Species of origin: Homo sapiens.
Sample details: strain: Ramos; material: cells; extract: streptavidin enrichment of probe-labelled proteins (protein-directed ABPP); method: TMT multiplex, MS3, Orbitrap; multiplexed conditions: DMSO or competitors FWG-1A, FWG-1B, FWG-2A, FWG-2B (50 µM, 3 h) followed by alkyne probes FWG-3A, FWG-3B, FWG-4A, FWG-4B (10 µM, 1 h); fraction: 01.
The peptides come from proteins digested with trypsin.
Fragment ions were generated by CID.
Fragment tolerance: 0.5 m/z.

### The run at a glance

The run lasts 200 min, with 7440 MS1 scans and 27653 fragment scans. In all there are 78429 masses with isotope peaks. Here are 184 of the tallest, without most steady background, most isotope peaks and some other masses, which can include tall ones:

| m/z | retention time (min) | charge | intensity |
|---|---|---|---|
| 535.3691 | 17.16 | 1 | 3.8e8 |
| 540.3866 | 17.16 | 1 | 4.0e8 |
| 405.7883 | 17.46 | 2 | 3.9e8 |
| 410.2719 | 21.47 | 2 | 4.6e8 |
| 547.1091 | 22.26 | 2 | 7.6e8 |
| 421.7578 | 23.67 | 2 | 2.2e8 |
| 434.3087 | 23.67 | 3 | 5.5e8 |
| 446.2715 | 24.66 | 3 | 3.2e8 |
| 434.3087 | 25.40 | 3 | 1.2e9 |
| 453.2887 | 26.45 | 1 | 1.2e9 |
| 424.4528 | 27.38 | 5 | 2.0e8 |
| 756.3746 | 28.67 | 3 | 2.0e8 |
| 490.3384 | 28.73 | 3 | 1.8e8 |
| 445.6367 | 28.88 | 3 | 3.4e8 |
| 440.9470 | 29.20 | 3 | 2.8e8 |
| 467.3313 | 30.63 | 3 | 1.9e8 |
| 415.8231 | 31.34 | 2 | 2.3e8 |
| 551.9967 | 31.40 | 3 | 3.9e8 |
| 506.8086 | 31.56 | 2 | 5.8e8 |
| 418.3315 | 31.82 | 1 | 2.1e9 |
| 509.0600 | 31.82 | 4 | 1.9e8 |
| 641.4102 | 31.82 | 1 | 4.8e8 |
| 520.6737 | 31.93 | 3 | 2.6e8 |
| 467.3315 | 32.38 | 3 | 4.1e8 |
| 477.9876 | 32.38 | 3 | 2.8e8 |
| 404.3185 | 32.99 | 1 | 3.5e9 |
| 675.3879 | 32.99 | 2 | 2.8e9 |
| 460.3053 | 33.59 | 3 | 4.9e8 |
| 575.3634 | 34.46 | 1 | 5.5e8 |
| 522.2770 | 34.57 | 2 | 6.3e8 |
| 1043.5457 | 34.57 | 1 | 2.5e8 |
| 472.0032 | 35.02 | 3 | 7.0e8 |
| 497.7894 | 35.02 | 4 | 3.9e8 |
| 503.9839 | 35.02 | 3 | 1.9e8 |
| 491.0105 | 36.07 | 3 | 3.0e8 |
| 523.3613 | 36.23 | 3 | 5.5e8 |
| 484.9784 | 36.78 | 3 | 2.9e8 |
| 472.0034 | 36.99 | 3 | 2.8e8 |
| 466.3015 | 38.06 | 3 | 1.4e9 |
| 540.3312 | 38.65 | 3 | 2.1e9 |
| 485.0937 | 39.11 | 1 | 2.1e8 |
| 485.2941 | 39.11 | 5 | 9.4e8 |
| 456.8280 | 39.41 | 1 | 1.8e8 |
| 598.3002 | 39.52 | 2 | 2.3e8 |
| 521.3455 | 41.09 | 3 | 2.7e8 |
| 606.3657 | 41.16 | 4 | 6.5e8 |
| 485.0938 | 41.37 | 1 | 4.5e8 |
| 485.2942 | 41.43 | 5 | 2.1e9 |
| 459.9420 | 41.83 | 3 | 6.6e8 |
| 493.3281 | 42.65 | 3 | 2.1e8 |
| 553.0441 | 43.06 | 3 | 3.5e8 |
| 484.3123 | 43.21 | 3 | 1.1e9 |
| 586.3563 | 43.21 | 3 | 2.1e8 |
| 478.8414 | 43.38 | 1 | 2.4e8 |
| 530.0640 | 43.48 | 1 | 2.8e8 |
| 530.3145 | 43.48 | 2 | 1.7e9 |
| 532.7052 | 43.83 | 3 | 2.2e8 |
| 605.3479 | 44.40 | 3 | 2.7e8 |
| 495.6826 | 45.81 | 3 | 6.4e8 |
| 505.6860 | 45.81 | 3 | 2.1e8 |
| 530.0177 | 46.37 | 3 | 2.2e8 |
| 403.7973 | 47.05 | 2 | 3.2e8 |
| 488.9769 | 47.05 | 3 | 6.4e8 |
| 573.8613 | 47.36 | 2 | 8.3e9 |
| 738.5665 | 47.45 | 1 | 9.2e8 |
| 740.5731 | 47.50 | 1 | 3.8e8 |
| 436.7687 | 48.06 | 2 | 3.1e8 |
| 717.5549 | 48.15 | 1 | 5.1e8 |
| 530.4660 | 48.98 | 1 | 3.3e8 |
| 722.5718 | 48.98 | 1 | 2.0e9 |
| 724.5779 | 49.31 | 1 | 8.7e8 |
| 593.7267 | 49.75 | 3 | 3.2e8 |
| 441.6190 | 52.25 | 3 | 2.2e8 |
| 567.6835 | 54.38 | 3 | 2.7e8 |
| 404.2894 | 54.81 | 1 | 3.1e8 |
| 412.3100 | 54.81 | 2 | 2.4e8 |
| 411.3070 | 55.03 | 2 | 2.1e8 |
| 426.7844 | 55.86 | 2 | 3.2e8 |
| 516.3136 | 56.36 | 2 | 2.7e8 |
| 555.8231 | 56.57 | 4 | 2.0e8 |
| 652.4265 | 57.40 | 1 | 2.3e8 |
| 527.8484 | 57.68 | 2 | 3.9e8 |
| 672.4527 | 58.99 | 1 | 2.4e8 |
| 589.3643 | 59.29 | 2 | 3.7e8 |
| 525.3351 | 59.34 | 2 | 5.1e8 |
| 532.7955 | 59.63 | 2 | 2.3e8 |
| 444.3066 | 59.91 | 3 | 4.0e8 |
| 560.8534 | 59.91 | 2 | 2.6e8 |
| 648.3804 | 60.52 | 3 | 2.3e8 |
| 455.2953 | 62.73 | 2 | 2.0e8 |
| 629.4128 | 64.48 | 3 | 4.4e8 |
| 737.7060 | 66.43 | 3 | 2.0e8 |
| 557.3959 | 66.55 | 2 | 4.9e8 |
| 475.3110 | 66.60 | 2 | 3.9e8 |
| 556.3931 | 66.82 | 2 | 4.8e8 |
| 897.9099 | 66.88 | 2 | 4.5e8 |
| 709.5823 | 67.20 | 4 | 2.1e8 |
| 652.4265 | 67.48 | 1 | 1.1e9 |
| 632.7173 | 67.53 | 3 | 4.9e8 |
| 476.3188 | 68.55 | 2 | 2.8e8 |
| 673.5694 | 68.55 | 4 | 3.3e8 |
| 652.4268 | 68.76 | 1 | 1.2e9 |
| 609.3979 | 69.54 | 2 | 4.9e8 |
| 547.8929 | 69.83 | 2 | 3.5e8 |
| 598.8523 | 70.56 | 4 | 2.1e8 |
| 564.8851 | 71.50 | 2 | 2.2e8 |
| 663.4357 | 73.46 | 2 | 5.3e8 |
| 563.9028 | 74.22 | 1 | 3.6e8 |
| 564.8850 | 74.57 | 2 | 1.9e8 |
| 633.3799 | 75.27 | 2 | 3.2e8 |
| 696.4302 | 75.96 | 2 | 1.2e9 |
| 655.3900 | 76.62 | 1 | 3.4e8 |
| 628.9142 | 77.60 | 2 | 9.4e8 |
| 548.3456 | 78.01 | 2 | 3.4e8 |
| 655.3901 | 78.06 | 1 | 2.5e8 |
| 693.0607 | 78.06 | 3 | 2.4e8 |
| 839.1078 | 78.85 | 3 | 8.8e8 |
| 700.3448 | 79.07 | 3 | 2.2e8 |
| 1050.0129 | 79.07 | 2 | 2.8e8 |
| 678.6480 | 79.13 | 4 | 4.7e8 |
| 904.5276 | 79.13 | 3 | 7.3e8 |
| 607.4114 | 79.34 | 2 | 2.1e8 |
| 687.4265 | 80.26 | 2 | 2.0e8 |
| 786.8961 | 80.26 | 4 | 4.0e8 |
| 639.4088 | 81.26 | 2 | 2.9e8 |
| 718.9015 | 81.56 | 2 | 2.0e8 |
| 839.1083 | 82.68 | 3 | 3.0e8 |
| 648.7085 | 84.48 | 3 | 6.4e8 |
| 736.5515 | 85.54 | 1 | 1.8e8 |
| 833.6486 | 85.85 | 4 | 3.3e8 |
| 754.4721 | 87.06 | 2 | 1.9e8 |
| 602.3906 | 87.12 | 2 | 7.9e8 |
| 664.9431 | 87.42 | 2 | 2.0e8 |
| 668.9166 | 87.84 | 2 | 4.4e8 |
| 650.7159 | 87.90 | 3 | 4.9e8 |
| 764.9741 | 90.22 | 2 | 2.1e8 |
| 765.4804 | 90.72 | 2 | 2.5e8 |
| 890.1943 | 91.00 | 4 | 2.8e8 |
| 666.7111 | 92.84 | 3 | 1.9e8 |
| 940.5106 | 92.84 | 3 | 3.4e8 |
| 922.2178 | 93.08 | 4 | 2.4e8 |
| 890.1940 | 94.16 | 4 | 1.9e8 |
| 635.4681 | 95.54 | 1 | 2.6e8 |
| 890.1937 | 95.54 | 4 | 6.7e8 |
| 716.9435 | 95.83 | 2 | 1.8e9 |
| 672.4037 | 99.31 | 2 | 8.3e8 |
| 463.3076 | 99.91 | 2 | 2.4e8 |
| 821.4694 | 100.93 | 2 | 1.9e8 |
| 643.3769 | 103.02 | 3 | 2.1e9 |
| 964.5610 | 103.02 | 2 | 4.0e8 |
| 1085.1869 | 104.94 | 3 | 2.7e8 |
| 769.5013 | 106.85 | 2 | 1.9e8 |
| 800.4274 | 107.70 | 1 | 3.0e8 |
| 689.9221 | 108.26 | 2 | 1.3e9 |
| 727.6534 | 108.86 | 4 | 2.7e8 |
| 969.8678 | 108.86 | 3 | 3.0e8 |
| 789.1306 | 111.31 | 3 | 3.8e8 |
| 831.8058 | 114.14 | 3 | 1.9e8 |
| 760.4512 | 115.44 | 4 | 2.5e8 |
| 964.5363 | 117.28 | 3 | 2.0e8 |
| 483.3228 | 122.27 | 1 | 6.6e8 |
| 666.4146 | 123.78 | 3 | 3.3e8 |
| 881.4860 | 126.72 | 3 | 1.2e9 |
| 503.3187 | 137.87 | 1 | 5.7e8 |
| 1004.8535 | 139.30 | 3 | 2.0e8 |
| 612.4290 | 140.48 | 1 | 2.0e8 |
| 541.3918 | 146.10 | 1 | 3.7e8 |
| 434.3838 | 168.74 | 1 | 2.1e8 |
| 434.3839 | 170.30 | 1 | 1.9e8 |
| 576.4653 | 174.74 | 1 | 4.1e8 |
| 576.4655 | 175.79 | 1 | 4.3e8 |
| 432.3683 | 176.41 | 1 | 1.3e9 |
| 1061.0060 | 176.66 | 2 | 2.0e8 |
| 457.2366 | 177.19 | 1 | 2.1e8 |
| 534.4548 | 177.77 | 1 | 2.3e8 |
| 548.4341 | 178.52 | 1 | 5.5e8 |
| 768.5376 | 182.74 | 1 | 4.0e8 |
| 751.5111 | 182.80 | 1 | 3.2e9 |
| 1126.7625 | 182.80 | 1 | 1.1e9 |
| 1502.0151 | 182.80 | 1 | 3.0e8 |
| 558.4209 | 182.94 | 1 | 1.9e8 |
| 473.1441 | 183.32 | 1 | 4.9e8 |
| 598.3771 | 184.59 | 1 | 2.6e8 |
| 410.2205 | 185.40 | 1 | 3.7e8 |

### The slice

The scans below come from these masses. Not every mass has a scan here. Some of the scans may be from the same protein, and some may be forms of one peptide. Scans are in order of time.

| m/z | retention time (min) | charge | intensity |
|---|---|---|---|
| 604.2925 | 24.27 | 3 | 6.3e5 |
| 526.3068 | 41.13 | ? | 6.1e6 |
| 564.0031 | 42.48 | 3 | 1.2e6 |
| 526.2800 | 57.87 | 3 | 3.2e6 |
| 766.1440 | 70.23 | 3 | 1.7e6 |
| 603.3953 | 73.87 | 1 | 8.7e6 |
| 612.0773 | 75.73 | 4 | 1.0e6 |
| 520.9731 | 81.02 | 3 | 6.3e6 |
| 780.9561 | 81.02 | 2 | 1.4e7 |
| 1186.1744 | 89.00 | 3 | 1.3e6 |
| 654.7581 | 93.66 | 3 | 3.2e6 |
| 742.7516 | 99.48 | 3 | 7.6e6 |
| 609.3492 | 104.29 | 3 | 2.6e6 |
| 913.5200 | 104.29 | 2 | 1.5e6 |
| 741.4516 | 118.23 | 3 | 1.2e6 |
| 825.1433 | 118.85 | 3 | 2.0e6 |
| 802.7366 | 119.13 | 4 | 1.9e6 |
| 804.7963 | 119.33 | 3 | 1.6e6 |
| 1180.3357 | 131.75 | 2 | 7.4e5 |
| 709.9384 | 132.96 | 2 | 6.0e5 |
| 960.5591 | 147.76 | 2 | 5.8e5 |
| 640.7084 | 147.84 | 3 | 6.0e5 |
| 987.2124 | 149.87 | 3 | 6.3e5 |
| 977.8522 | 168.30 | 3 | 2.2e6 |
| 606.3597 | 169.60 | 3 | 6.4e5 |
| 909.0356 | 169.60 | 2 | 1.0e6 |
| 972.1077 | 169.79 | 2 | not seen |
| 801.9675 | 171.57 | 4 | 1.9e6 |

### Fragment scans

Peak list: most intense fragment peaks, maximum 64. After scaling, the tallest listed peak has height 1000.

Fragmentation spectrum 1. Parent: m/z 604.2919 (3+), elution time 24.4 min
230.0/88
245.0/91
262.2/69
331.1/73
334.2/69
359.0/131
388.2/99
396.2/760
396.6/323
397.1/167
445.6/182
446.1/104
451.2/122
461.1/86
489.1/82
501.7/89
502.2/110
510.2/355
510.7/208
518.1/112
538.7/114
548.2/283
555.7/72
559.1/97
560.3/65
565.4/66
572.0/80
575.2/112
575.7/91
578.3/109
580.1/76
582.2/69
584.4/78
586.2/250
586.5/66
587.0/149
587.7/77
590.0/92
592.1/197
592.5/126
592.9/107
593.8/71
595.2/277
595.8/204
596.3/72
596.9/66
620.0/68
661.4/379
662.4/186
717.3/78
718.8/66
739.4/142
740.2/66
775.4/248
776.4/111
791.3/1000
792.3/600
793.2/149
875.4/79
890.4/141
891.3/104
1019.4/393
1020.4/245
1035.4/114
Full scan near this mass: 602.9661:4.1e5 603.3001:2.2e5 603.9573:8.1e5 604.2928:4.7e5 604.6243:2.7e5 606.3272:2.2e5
Matched peaks: 396.2 = y7^2, 510.2 = b6^2, 518.1 = y9^2, 548.2 = b2, 575.2 = y10^2, 595.2 = y5, 661.4 = b3, 662.4 = b3 M+1, 739.4 = b10^2, 775.4 = b4, 776.4 = b4 M+1, 791.3 = y7, 792.3 = y7 M+1, 890.4 = b5, 1019.4 = b6, 1020.4 = b6 M+1, 1035.4 = y9
Likeliest peptide: (+304.21)-ENINDEPVDM(+15.99)SAR picked at isotope +1
Confidence: 99%
From: Transcriptional repressor p66-beta (GATAD2B, Q8WXI9)

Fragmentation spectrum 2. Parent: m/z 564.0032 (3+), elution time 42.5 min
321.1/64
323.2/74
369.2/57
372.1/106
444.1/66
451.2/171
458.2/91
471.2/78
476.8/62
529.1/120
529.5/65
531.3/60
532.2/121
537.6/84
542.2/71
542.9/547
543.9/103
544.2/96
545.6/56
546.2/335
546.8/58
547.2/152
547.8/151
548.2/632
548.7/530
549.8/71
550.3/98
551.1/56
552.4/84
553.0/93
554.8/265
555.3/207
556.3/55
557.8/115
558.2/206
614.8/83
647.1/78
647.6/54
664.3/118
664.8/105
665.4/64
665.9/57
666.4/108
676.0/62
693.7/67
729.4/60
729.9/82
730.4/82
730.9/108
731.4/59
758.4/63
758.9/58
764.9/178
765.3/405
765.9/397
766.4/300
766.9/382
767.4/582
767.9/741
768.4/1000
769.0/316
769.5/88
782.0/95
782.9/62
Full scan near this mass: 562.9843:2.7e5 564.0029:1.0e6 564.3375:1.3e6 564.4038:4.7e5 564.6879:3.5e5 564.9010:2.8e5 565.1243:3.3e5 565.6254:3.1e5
Matched peaks: 614.8 = b5^2, 664.3 = b6^2, 729.9 = b7^2, 758.4 = b8^2
Likeliest peptide: (+304.21)-K(+304.21)TNYLVMGR
Confidence: 90%
From: Replication factor C subunit 1 (RFC1, P35251)

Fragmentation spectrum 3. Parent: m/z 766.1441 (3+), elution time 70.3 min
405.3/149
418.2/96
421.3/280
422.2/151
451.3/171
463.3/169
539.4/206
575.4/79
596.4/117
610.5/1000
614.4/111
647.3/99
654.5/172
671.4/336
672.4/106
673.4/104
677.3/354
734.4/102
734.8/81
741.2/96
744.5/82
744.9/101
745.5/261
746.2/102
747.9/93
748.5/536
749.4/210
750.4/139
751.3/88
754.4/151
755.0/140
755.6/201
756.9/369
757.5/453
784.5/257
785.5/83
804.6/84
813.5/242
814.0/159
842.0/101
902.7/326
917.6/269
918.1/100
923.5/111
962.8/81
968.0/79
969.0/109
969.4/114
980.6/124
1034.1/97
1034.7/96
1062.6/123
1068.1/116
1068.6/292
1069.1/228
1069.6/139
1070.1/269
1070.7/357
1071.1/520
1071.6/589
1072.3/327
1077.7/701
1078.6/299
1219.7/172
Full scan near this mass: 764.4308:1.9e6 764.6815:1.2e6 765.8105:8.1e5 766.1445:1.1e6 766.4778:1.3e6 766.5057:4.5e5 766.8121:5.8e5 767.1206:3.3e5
Matched peaks: 451.3 = y1, 463.3 = b2, 539.4 = y7^2, 596.4 = y2-H2O, 610.5 = b6^2, 614.4 = y2, 671.4 = y3, 672.4 = y3 M+1, 755.6 = y8^2, 756.9 = b9^2, 784.5 = y4, 785.5 = y4 M+1, 813.5 = b10^2, 842.0 = b11^2, 917.6 = y11^2, 923.5 = b12^2, 968.0 = y12^2, 980.6 = y6, 1077.7 = y7, 1078.6 = y7 M+1, 1219.7 = b6
Likeliest peptide: (+304.21)-GTPINK(+304.21)PPVLGYK(+304.21)
Confidence: 99%
From: AT-rich interactive domain-containing protein 4A (ARID4A, P29374)

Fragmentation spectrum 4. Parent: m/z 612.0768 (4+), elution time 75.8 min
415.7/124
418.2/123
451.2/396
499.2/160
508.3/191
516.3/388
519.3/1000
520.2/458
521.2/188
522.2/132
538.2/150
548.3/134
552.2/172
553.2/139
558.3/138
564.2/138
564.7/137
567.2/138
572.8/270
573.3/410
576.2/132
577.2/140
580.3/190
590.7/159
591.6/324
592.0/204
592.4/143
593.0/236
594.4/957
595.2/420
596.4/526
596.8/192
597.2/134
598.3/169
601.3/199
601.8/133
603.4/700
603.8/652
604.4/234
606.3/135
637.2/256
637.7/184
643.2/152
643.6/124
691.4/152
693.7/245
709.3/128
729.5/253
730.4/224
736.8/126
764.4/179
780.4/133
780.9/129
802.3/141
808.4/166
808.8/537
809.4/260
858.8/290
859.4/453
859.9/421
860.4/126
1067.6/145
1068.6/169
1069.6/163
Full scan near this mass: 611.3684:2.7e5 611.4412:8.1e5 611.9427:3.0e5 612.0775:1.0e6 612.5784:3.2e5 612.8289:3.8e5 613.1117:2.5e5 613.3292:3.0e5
Matched peaks: 519.3 = b2, 520.2 = b2 M+1, 573.3 = y15^3, 729.5 = b4, 808.8 = y14^2, 859.4 = y15^2, 1067.6 = b17^2
Likeliest peptide: (+304.21)-TLPLTGSTFHDQIAM(+15.99)LSHR
Confidence: 90%
From: Double-stranded RNA-specific adenosine deaminase (ADAR, P55265)

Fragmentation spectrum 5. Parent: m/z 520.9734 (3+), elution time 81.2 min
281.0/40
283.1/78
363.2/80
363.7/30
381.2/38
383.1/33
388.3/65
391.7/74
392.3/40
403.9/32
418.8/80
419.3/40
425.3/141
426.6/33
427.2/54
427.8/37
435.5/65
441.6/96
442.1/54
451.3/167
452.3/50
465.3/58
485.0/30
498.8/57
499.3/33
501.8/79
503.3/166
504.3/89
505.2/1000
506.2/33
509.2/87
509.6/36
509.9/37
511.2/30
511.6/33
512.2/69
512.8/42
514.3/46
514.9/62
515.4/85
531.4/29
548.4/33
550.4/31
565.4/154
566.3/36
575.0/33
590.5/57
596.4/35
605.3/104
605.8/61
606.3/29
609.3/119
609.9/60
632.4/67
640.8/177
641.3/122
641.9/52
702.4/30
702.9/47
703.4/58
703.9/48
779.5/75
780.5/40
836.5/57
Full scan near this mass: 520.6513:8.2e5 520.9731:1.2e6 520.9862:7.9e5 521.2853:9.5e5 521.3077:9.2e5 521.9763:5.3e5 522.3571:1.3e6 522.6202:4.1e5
Matched peaks: 418.8 = b5^2, 451.3 = y1, 452.3 = y1 M+1, 503.3 = a2, 531.4 = b2, 565.4 = y2, 566.3 = y2 M+1, 632.4 = b3, 779.5 = b4, 780.5 = b4 M+1, 836.5 = b5
Likeliest peptide: (+304.21)-LLTFGC(+57.02)NK(+304.21)
Confidence: 99%
From: Serine/threonine-protein kinase Nek9 (NEK9, Q8TD19)

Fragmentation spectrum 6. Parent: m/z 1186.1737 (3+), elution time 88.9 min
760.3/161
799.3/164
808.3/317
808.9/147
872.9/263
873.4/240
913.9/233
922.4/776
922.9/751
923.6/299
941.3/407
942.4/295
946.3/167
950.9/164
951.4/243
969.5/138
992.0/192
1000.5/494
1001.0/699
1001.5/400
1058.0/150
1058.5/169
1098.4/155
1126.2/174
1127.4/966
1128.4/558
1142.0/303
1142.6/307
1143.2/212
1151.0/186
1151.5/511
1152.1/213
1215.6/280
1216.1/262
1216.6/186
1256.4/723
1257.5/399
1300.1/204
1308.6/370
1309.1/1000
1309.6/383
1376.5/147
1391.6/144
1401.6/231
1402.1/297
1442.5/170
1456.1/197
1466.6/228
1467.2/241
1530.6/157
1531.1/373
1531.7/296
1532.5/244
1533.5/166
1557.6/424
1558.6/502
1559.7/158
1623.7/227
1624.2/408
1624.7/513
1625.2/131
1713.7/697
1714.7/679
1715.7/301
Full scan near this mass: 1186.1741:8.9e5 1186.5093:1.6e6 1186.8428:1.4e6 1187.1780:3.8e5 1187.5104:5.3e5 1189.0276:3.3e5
Matched peaks: 808.3 = b11^2, 872.9 = b12^2, 922.4 = b13^2, 941.3 = y8, 942.4 = y8 M+1, 951.4 = b14^2, 1000.5 = b15^2, 1058.5 = b16^2, 1127.4 = y10, 1128.4 = y10 M+1, 1151.5 = b18^2, 1215.6 = b19^2, 1256.4 = y11, 1257.5 = y11 M+1, 1300.1 = b21-NH3^2 or b21-H2O^2, 1309.1 = b21^2, 1391.6 = y22^2, 1401.6 = b23^2, 1442.5 = y13, 1466.6 = b24^2, 1531.1 = b25^2, 1557.6 = y14, 1623.7 = b27^2, 1713.7 = y16, 1714.7 = y16 M+1
Likeliest peptide: EDM(+15.99)AALEK(+304.21)DYEEVGVDSVEGEGEEEGEEY
Confidence: 99%
From: Tubulin alpha-1B chain (TUBA1B, P68363) (or a close relative)

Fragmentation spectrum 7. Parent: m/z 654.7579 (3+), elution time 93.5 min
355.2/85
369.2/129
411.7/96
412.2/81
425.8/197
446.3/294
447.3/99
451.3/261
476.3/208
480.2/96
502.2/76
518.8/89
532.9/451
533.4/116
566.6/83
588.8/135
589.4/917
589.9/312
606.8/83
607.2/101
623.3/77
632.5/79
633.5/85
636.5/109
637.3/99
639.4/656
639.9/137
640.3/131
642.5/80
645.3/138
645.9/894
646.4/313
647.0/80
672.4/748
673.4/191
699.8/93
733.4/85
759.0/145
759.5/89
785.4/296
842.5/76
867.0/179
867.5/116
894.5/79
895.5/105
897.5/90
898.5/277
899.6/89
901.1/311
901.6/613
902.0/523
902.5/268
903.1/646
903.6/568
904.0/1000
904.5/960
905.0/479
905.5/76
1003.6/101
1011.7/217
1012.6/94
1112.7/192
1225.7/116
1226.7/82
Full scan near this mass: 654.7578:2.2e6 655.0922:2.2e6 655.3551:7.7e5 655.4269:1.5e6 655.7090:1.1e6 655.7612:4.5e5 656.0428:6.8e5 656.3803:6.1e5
Matched peaks: 369.2 = b1^2, 425.8 = b2^2, 446.3 = y4, 447.3 = y4 M+1, 476.3 = b3^2, 532.9 = b4^2, 589.4 = b5^2, 645.9 = b6^2, 672.4 = y6, 673.4 = y6 M+1, 759.0 = b8^2, 785.4 = y7, 894.5 = b11^2, 898.5 = y8, 899.6 = y8 M+1, 1011.7 = y9, 1012.6 = y9 M+1, 1112.7 = y10, 1225.7 = y11, 1226.7 = y11 M+1
Likeliest peptide: (+304.21)-K(+304.21)LTLLIPETAVR
Confidence: 99%
From: Ubiquitin carboxyl-terminal hydrolase 34 (USP34, Q70CQ2)

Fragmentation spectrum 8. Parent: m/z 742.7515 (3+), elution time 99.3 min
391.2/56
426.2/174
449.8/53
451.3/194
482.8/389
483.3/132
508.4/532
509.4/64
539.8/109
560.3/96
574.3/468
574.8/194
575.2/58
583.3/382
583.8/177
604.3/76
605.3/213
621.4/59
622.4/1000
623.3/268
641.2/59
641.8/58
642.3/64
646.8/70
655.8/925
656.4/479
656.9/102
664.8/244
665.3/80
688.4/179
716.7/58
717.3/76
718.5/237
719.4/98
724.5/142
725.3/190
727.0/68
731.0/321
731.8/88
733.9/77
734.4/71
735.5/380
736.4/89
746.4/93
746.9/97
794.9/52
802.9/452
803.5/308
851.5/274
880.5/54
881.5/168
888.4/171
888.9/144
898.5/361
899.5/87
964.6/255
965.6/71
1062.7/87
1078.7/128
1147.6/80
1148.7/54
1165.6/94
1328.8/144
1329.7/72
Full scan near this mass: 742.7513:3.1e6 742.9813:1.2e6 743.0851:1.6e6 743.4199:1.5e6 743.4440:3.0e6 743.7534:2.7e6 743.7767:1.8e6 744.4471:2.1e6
Matched peaks: 426.2 = b5^2, 449.8 = y5^2, 451.3 = y1, 482.8 = b6^2, 508.4 = y2, 509.4 = y2 M+1, 539.8 = b7^2, 560.3 = b3, 583.3 = b8^2, 604.3 = y3-H2O, 605.3 = y3-NH3, 622.4 = y3, 623.3 = y3 M+1, 655.8 = b9-H2O^2, 664.8 = b9^2, 688.4 = b4 or y9^2, 718.5 = y4-NH3, 719.4 = y4-NH3 M+1, 735.5 = y4, 736.4 = y4 M+1, 746.4 = b10^2, 802.9 = b11^2, 851.5 = b5, 880.5 = y5-H2O, 881.5 = y5-NH3 or y12-H2O^2, 888.4 = b13^2, 898.5 = y5, 899.5 = y5 M+1, 964.6 = b6, 965.6 = b6 M+1, 1078.7 = b7, 1165.6 = b8, 1328.8 = b9, 1329.7 = b9 M+1
Likeliest peptide: (+304.21)-AAIQYINSYYINGK(+304.21)
Confidence: 99%
From: Ubiquitin carboxyl-terminal hydrolase 34 (USP34, Q70CQ2)

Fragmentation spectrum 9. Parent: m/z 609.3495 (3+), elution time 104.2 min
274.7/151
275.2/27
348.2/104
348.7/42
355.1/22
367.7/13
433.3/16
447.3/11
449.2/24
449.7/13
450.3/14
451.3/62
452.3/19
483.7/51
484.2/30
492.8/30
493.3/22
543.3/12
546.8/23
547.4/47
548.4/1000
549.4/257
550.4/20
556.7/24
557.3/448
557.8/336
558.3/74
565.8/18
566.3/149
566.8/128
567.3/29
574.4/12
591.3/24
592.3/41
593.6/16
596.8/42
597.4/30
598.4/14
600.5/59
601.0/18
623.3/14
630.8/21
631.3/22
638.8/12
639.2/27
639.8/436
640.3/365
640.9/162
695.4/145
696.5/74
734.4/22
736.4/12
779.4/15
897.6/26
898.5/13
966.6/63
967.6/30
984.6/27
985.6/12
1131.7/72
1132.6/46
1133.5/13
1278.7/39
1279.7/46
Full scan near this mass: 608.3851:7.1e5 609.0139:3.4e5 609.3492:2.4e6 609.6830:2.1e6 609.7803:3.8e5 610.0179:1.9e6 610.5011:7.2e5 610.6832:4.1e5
Matched peaks: 274.7 = y2^2, 348.2 = y3^2, 449.2 = b5^2, 451.3 = y1, 452.3 = y1 M+1, 483.7 = b6-H2O^2, 492.8 = b6^2, 546.8 = y6^2, 548.4 = y2, 549.4 = y2 M+1, 557.3 = b7-H2O^2, 566.3 = b7^2, 630.8 = b8-H2O^2, 639.8 = b8^2, 695.4 = y3, 696.5 = y3 M+1, 734.4 = b4, 897.6 = b5, 898.5 = b5 M+1, 966.6 = b6-H2O, 967.6 = b6-H2O M+1, 984.6 = b6, 985.6 = b6 M+1, 1131.7 = b7, 1132.6 = b7 M+1, 1278.7 = b8
Likeliest peptide: (+304.21)-QSTLYSFFPK(+304.21)
Confidence: 99%
From: DNA mismatch repair protein Msh6 (MSH6, P52701)

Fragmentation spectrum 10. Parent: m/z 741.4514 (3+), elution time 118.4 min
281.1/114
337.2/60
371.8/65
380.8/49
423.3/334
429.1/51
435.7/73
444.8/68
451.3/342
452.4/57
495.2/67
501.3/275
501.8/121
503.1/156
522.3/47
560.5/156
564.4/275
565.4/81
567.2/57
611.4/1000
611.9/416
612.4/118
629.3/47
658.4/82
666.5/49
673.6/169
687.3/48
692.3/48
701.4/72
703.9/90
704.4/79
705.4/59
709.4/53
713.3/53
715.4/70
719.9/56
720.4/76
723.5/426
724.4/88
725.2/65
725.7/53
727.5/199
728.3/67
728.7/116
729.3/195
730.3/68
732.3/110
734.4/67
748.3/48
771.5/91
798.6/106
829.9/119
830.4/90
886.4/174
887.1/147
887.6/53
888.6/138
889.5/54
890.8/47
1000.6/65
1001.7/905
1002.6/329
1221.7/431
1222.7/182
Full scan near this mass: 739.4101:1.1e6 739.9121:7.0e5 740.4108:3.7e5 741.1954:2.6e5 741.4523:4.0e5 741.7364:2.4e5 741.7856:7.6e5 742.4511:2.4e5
Matched peaks: 451.3 = y1, 452.4 = y1 M+1, 560.5 = b3, 564.4 = y2, 565.4 = y2 M+1, 611.4 = y9^2, 673.6 = b4, 703.9 = b12-H2O^2, 727.5 = y3, 728.3 = y3 M+1, 732.3 = y11^2, 798.6 = y4, 829.9 = b14^2, 886.4 = b15^2, 888.6 = b6, 889.5 = b6 M+1, 1001.7 = b7, 1002.6 = b7 M+1, 1221.7 = y9, 1222.7 = y9 M+1
Likeliest peptide: (+304.21)-AALLSQIPGPTAAYIK(+304.21)
Confidence: 99%
From: Liprin-beta-2 (PPFIBP2, Q8ND30)

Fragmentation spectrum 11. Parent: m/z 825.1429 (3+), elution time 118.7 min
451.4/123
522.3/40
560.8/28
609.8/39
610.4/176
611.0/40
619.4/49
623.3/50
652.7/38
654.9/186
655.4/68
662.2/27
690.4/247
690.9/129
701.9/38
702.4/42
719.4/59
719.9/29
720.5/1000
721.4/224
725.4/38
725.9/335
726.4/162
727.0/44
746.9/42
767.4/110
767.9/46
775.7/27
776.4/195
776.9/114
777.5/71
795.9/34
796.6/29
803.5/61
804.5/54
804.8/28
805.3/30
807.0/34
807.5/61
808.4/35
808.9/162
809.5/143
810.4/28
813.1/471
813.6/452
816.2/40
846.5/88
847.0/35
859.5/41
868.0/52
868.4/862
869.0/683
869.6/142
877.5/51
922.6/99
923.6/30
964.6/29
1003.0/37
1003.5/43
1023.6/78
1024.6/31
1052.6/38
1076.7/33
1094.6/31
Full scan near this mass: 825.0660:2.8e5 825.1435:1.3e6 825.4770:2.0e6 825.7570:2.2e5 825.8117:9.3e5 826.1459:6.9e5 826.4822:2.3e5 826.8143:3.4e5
Matched peaks: 451.4 = y1, 522.3 = y2, 623.3 = y3, 654.9 = b10^2, 690.4 = b11^2, 720.5 = y4, 721.4 = y4 M+1, 725.4 = b4, 725.9 = b12^2, 767.4 = b13-H2O^2, 776.4 = b13^2, 803.5 = y5-H2O, 809.5 = y14-H2O^2, 868.4 = b15-H2O^2, 877.5 = b15^2, 922.6 = y6, 923.6 = y6 M+1, 1023.6 = y7, 1024.6 = y7 M+1, 1076.7 = y8-H2O, 1094.6 = y8
Likeliest peptide: (+304.21)-AYSVLQATVAAATTTPTAK(+304.21)
Confidence: 99%
From: Protein Smaug homolog 2 (SAMD4B, Q5PRF9)

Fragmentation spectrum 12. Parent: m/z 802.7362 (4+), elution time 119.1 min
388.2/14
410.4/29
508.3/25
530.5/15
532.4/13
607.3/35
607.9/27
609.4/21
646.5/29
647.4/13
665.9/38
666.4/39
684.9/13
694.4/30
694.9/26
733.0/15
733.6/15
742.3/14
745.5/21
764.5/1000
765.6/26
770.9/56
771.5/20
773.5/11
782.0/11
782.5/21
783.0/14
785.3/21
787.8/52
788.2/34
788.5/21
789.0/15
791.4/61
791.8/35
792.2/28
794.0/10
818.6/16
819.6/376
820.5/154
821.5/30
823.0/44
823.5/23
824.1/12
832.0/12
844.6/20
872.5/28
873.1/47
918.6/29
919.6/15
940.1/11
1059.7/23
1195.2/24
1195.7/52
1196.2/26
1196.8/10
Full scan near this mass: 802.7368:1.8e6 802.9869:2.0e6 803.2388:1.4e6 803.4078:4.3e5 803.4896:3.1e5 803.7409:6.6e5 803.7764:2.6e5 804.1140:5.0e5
Matched peaks: 410.4 = y5^2, 508.3 = y2, 609.4 = y3, 665.9 = b13^2, 694.4 = b14^2, 764.5 = b16-H2O^2, 819.6 = y5, 820.5 = y5 M+1, 872.5 = b18^2, 918.6 = y6, 919.6 = y6 M+1, 1059.7 = b10, 1195.2 = b21^2
Likeliest peptide: (+304.21)-GGVSAVAGGVTAVGSAVVNK(+304.21)VPLTGK(+304.21)
Confidence: 90%
From: Transmembrane protein 263 (TMEM263, Q8WUH6)

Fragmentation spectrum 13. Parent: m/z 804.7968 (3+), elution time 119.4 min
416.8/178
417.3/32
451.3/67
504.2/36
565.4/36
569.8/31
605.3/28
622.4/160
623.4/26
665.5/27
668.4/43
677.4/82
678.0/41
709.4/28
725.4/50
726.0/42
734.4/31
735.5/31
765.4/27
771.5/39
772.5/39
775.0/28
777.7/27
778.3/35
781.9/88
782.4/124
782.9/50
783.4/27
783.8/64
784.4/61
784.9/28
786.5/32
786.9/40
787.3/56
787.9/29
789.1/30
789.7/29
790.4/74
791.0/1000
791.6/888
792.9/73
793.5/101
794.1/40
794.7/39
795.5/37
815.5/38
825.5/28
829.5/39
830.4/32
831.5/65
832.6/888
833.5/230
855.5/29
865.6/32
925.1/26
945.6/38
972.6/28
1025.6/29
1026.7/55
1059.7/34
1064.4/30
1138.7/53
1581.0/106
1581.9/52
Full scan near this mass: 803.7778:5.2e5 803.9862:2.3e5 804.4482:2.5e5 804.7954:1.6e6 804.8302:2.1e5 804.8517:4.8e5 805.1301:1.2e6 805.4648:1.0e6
Matched peaks: 416.8 = y5^2, 451.3 = y1, 565.4 = y2, 622.4 = y3, 623.4 = y3 M+1, 668.4 = b10-H2O^2, 677.4 = b10^2, 725.4 = b11-H2O^2, 734.4 = b11^2, 781.9 = b12-H2O^2, 791.0 = b12^2, 815.5 = y5-NH3, 825.5 = b5, 832.6 = y5, 833.5 = y5 M+1, 945.6 = y6, 1025.6 = b7, 1059.7 = y7, 1138.7 = b8, 1581.0 = b12, 1581.9 = b12 M+1
Likeliest peptide: (+304.21)-QSSFASLLNTNIPIGNK(+304.21)
Confidence: 99%
From: Ubiquitin carboxyl-terminal hydrolase 34 (USP34, Q70CQ2)

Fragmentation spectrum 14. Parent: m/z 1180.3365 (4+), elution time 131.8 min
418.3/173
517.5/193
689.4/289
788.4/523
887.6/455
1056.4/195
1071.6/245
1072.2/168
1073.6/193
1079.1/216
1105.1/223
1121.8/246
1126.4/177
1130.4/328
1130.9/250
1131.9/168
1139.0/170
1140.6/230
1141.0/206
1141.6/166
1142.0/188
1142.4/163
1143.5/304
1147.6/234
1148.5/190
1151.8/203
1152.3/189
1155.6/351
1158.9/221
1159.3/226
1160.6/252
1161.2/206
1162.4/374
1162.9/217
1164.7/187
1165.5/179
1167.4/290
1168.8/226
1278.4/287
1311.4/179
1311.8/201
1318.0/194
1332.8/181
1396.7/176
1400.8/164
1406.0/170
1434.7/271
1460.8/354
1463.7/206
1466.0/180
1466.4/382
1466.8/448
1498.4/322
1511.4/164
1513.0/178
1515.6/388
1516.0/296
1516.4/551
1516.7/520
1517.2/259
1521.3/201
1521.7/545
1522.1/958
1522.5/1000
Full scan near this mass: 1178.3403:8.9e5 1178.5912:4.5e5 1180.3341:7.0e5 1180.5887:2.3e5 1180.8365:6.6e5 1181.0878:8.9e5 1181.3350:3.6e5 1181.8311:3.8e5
Matched peaks: nothing assigned
Likeliest peptide: none found

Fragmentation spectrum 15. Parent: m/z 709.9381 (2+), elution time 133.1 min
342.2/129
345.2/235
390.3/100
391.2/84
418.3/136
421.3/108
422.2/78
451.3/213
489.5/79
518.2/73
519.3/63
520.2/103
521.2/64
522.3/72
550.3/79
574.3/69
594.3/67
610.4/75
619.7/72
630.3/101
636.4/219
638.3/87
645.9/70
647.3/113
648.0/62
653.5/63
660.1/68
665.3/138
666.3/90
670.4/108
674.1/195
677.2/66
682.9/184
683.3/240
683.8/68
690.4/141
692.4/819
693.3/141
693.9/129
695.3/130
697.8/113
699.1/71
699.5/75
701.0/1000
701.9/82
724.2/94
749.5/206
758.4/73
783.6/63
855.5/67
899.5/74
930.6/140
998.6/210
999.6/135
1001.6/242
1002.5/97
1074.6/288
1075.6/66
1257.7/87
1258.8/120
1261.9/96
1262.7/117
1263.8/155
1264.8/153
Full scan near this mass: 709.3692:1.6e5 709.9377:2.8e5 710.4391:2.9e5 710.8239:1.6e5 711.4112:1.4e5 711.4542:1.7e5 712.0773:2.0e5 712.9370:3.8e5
Matched peaks: 345.2 = y3, 390.3 = a1, 418.3 = b1, 489.5 = b2, 636.4 = b3, 653.5 = y6-NH3, 670.4 = y6, 701.0 = parent-H2O^2, 749.5 = b4, 783.6 = y7, 930.6 = y8, 1001.6 = y9, 1002.5 = y9 M+1, 1074.6 = b7, 1075.6 = b7 M+1
Likeliest peptide: (+304.21)-LAFLPLDLGR
Confidence: 98%
From: Leucine-rich repeat-containing protein 28 (LRRC28, Q86X40)

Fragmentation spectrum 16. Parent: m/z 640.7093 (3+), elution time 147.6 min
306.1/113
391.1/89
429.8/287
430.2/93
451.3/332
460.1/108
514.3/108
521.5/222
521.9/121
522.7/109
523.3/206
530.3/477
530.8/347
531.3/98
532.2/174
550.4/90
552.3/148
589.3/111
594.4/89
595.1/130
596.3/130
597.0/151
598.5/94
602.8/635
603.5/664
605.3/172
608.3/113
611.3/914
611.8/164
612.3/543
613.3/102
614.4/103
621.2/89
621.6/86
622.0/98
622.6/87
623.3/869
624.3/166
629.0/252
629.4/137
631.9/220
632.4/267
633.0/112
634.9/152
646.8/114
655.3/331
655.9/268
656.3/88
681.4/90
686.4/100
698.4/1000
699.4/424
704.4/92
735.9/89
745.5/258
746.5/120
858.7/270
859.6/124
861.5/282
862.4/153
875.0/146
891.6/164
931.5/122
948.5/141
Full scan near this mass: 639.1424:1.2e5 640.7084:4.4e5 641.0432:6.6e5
Matched peaks: 514.3 = y4, 530.3 = b7^2, 594.4 = y5-NH3, 602.8 = b8-H2O^2, 611.3 = y5, 611.8 = b8^2, 614.4 = b3-H2O, 632.4 = b3, 655.3 = b9^2, 698.4 = y6, 699.4 = y6 M+1, 745.5 = b4, 746.5 = b4 M+1, 858.7 = b5, 859.6 = b5 M+1, 861.5 = y7, 862.4 = y7 M+1, 948.5 = y8
Likeliest peptide: (+304.21)-LLTLLNSYSPPELR
Confidence: 99%
From: Ubiquitin carboxyl-terminal hydrolase 34 (USP34, Q70CQ2)

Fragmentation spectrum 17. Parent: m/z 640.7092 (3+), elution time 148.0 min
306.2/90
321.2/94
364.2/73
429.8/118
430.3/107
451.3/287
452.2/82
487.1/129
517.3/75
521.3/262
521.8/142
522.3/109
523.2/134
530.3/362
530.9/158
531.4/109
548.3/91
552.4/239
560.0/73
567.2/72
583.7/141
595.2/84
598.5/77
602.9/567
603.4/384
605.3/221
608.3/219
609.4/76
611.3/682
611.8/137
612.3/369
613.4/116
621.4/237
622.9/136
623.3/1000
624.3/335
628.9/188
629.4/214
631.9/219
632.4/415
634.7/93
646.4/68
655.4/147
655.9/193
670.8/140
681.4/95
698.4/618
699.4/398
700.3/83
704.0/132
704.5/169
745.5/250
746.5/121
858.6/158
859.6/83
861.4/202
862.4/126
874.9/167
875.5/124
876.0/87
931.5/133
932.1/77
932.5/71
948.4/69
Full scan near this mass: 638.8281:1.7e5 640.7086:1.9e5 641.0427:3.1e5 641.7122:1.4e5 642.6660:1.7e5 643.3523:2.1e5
Same precursor as scan 16 and at about the same time. The peaks in common include scan 16's b5, b7^2, b8^2, b9^2, y5, y6, y7 and y8.
Matched peaks: 306.2 = y5^2, 530.3 = b7^2, 602.9 = b8-H2O^2, 611.3 = y5, 611.8 = b8^2, 632.4 = b3, 646.4 = b9-H2O^2, 655.4 = b9^2, 698.4 = y6, 704.0 = b10^2, 745.5 = b4, 746.5 = b4 M+1, 858.6 = b5, 859.6 = b5 M+1, 861.4 = y7, 862.4 = y7 M+1, 931.5 = y8-NH3, 948.4 = y8
Likeliest peptide: (+304.21)-LLTLLNSYSPPELR
Confidence: 99%
From: Ubiquitin carboxyl-terminal hydrolase 34 (USP34, Q70CQ2)

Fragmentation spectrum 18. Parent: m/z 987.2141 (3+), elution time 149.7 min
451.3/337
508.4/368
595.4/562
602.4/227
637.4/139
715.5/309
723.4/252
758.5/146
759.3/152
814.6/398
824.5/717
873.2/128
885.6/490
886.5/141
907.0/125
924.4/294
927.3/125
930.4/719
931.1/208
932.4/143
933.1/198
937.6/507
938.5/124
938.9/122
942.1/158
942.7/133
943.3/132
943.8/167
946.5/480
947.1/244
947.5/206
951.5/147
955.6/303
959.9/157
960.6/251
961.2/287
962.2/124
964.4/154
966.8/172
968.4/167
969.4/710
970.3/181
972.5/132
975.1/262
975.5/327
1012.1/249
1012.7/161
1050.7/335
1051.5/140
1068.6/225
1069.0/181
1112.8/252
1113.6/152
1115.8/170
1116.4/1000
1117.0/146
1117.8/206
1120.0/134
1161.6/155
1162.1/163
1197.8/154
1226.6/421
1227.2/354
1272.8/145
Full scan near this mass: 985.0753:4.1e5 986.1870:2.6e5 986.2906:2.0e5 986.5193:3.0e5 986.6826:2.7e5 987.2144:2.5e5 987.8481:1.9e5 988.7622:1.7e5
Matched peaks: 451.3 = y1, 508.4 = y2, 595.4 = y3, 602.4 = b3, 715.5 = b4, 723.4 = y4, 814.6 = b5, 824.5 = y5, 885.6 = b6, 886.5 = b6 M+1, 924.4 = y14^2, 937.6 = y6, 938.5 = y6 M+1, 946.5 = b15-H2O^2, 955.6 = b15^2, 1012.1 = b16^2, 1050.7 = y7, 1068.6 = b17^2, 1112.8 = b8, 1113.6 = b8 M+1, 1197.8 = y8, 1226.6 = b20^2, 1272.8 = b9
Likeliest peptide: (+304.21)-ALIIVAVQC(+57.02)GC(+57.02)DGTFLLTQSGK(+304.21)
Confidence: 99%
From: Serine/threonine-protein kinase Nek9 (NEK9, Q8TD19)

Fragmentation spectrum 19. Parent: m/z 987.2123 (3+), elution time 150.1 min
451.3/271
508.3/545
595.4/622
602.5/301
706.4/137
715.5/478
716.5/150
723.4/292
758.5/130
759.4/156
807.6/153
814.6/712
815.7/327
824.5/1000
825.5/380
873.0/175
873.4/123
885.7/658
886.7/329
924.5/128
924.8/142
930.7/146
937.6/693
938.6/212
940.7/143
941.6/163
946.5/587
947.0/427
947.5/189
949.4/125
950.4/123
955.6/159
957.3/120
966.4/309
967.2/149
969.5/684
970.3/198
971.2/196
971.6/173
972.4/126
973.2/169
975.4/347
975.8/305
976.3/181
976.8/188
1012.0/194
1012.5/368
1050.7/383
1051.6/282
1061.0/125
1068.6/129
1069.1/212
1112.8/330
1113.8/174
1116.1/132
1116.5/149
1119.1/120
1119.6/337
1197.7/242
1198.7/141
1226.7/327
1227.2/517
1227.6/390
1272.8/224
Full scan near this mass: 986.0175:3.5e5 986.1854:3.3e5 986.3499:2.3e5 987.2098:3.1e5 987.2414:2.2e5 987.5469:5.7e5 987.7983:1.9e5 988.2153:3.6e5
Same precursor as scan 18 and at about the same time. The peaks in common include scan 18's y2, y3, y4, y5, y6, y7, y8 and y14^2.
Matched peaks: 451.3 = y1, 508.3 = y2, 595.4 = y3, 602.5 = b3, 706.4 = y4-NH3, 715.5 = b4, 716.5 = b4 M+1, 723.4 = y4, 814.6 = b5, 815.7 = b5 M+1, 824.5 = y5, 825.5 = y5 M+1, 873.0 = b14-H2O^2, 885.7 = b6, 886.7 = b6 M+1, 924.5 = y14^2, 937.6 = y6, 938.6 = y6 M+1, 946.5 = b15-H2O^2, 955.6 = b15^2, 1012.5 = b16^2, 1050.7 = y7, 1051.6 = y7 M+1, 1069.1 = b17^2, 1112.8 = b8, 1113.8 = b8 M+1, 1119.6 = b18^2, 1197.7 = y8, 1198.7 = y8 M+1, 1226.7 = b20^2, 1272.8 = b9
Likeliest peptide: (+304.21)-ALIIVAVQC(+57.02)GC(+57.02)DGTFLLTQSGK(+304.21)
Confidence: 99%
From: Serine/threonine-protein kinase Nek9 (NEK9, Q8TD19)

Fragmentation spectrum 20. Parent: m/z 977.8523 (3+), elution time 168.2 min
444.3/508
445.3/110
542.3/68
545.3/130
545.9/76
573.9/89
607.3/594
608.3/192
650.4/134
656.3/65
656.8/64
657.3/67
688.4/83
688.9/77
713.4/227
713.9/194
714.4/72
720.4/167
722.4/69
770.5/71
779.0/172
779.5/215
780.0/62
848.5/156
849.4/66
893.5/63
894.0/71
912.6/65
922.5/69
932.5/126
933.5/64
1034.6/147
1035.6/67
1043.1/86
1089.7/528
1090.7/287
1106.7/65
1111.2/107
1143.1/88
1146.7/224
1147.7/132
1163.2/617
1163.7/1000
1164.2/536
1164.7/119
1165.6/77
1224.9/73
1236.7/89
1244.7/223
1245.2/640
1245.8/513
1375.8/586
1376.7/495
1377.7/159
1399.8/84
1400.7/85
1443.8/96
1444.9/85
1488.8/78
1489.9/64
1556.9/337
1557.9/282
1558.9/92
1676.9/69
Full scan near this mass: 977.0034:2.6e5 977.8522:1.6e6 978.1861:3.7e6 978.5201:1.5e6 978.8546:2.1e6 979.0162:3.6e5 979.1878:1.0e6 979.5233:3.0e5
Matched peaks: 444.3 = y4, 445.3 = y4 M+1, 545.3 = b7^2, 573.9 = b8^2, 607.3 = y5, 608.3 = y5 M+1, 650.4 = b3, 688.4 = y11^2, 713.4 = b11-H2O^2, 720.4 = y6, 722.4 = b11^2, 779.0 = b12^2, 848.5 = y7 or b5, 893.5 = y15^2, 1034.6 = y8, 1035.6 = y8 M+1, 1089.7 = b7, 1090.7 = b7 M+1, 1106.7 = b17^2, 1146.7 = b8, 1147.7 = b8 M+1, 1163.2 = b18^2, 1244.7 = b19^2, 1375.8 = y11, 1376.7 = y11 M+1, 1443.8 = b11, 1444.9 = b11 M+1, 1488.8 = y12, 1489.9 = y12 M+1, 1556.9 = b12, 1557.9 = b12 M+1
Likeliest peptide: (+304.21)-PM(+15.99)TPTQIGPSLLPIMWQLYPDGR
Confidence: 98%
From: T-cell leukemia/lymphoma protein 1A (TCL1A, P56279)

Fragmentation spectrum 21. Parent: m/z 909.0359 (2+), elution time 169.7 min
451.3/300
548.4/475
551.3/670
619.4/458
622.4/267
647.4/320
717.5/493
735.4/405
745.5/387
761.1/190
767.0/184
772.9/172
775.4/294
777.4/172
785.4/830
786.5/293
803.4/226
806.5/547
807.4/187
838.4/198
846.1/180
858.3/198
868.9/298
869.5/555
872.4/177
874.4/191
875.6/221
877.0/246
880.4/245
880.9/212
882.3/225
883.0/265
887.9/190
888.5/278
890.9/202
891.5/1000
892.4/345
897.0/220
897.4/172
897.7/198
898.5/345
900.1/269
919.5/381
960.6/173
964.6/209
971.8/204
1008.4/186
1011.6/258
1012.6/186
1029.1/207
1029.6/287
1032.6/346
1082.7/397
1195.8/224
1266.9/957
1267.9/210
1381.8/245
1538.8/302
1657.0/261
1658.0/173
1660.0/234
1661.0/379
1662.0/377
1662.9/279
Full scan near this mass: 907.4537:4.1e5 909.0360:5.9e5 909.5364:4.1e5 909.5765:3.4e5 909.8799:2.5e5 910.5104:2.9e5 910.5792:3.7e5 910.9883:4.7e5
Matched peaks: 551.3 = b2, 622.4 = b3, 717.5 = b4-H2O, 735.4 = b4, 785.4 = y8, 786.5 = y8 M+1, 806.5 = b5, 807.4 = b5 M+1, 891.5 = a6, 898.5 = y9, 900.1 = parent-H2O^2, 919.5 = b6, 1011.6 = y10, 1012.6 = y10 M+1, 1032.6 = b7, 1082.7 = y11, 1195.8 = y12, 1266.9 = y13, 1267.9 = y13 M+1, 1381.8 = y14
Likeliest peptide: (+304.21)-MDALALLGGLVNVAR
Confidence: 99%
From: Progestin and adipoQ receptor family member 4 (PAQR4, Q8N4S7)

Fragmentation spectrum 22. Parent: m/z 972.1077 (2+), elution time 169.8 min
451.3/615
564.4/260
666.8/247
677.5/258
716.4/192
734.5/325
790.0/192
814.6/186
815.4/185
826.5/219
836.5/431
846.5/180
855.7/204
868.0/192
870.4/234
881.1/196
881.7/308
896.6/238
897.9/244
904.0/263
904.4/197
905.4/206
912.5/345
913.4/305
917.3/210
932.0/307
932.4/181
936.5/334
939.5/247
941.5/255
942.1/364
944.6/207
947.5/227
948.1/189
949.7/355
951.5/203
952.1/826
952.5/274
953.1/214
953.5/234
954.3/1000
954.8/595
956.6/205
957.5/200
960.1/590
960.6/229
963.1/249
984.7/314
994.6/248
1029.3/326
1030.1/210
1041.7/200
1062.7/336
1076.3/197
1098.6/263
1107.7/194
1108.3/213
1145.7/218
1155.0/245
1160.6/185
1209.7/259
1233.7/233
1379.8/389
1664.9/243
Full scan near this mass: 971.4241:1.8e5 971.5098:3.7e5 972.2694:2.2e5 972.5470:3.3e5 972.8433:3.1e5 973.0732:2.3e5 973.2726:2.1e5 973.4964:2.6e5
Matched peaks: 451.3 = y1, 564.4 = y2, 677.5 = y3, 734.5 = y4, 836.5 = b5, 881.7 = y5, 949.7 = b6, 963.1 = parent-H2O^2, 994.6 = y6, 1062.7 = b7, 1107.7 = y7, 1209.7 = b8, 1379.8 = b10
Likeliest peptide: (+304.21)-TLTTDILFGLLK(+304.21)
Confidence: 99%
From: Probable ATP-dependent RNA helicase DHX40 (DHX40, Q8IX18)

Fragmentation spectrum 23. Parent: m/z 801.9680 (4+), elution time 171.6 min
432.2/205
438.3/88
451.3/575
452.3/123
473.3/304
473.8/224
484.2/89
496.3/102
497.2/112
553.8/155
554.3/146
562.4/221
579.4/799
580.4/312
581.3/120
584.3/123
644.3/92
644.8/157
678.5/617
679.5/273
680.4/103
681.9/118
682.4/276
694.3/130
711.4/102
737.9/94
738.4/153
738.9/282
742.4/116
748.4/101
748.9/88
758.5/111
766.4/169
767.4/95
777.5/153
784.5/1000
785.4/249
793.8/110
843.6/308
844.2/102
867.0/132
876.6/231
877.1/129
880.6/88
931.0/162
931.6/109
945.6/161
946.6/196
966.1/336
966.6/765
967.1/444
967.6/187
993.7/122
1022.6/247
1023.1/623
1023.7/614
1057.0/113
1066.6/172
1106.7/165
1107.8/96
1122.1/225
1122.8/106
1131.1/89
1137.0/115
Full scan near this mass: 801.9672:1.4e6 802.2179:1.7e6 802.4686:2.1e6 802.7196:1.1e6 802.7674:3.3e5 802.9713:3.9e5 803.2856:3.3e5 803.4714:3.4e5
Matched peaks: 451.3 = y1, 452.3 = y1 M+1, 473.3 = y6^2, 562.4 = y2-NH3, 579.4 = y2, 580.4 = y2 M+1, 678.5 = y3, 679.5 = y3 M+1, 777.5 = y4, 880.6 = b5, 945.6 = y6, 966.1 = b14^2, 993.7 = b6, 1022.6 = b15^2, 1106.7 = b7 or y17^2
Likeliest peptide: (+304.21)-IYVAELIQQLQQQALSEPAVVQK(+304.21)
Confidence: 99%
From: Large ribosomal subunit protein bL28m (MRPL28, Q13084)

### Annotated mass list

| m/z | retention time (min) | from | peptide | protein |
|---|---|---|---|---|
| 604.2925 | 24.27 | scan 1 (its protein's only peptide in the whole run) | (+304.21)-ENINDEPVDM(+15.99)SAR picked at isotope +1 | GATAD2B (rests on one peptide) |
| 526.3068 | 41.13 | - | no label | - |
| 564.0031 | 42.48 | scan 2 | (+304.21)-K(+304.21)TNYLVMGR | RFC1 |
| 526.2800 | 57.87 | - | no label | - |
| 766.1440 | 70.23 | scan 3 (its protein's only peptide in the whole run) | (+304.21)-GTPINK(+304.21)PPVLGYK(+304.21) | ARID4A (rests on one peptide) |
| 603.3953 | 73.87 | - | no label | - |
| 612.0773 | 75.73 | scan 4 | (+304.21)-TLPLTGSTFHDQIAM(+15.99)LSHR | ADAR |
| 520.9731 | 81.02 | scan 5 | (+304.21)-LLTFGC(+57.02)NK(+304.21) | NEK9 |
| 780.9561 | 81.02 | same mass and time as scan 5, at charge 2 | (+304.21)-LLTFGC(+57.02)NK(+304.21) | NEK9 |
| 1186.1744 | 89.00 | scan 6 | EDM(+15.99)AALEK(+304.21)DYEEVGVDSVEGEGEEEGEEY | TUBA1B (or a close relative) |
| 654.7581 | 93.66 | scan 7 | (+304.21)-K(+304.21)LTLLIPETAVR | USP34 |
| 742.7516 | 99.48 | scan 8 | (+304.21)-AAIQYINSYYINGK(+304.21) | USP34 |
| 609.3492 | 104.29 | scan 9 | (+304.21)-QSTLYSFFPK(+304.21) | MSH6 |
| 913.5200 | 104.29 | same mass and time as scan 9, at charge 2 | (+304.21)-QSTLYSFFPK(+304.21) | MSH6 |
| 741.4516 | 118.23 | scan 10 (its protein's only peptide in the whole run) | (+304.21)-AALLSQIPGPTAAYIK(+304.21) | PPFIBP2 (rests on one peptide) |
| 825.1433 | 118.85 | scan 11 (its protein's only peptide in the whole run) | (+304.21)-AYSVLQATVAAATTTPTAK(+304.21) | SAMD4B (rests on one peptide) |
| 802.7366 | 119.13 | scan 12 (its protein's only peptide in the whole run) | (+304.21)-GGVSAVAGGVTAVGSAVVNK(+304.21)VPLTGK(+304.21) | TMEM263 (rests on one peptide) |
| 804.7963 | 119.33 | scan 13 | (+304.21)-QSSFASLLNTNIPIGNK(+304.21) | USP34 |
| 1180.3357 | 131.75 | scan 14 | no label | - |
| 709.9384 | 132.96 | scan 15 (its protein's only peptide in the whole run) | (+304.21)-LAFLPLDLGR | LRRC28 (rests on one peptide) |
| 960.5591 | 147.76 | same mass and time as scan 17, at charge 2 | (+304.21)-LLTLLNSYSPPELR | USP34 |
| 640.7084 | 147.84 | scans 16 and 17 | (+304.21)-LLTLLNSYSPPELR | USP34 |
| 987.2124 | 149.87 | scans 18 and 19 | (+304.21)-ALIIVAVQC(+57.02)GC(+57.02)DGTFLLTQSGK(+304.21) | NEK9 |
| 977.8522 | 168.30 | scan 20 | (+304.21)-PM(+15.99)TPTQIGPSLLPIMWQLYPDGR | TCL1A |
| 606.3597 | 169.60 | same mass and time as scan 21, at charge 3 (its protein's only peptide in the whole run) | (+304.21)-MDALALLGGLVNVAR | PAQR4 (rests on one peptide) |
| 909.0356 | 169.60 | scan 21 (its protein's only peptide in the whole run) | (+304.21)-MDALALLGGLVNVAR | PAQR4 (rests on one peptide) |
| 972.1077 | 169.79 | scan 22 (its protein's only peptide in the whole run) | (+304.21)-TLTTDILFGLLK(+304.21) | DHX40 (rests on one peptide) |
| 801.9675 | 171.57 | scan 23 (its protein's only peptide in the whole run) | (+304.21)-IYVAELIQQLQQQALSEPAVVQK(+304.21) | MRPL28 (rests on one peptide) |

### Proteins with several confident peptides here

- Scans 5, 18 and 19: 2 peptides of Serine/threonine-protein kinase Nek9 (NEK9, Q8TD19). These scans cover residues 531-552 and 618-625 of its 979 residues.
- Scans 7, 8, 13, 16 and 17: 4 peptides of Ubiquitin carboxyl-terminal hydrolase 34 (USP34, Q70CQ2). These scans cover residues 485-501, 1116-1129, 1659-1670 and 3034-3047 of its 3546 residues.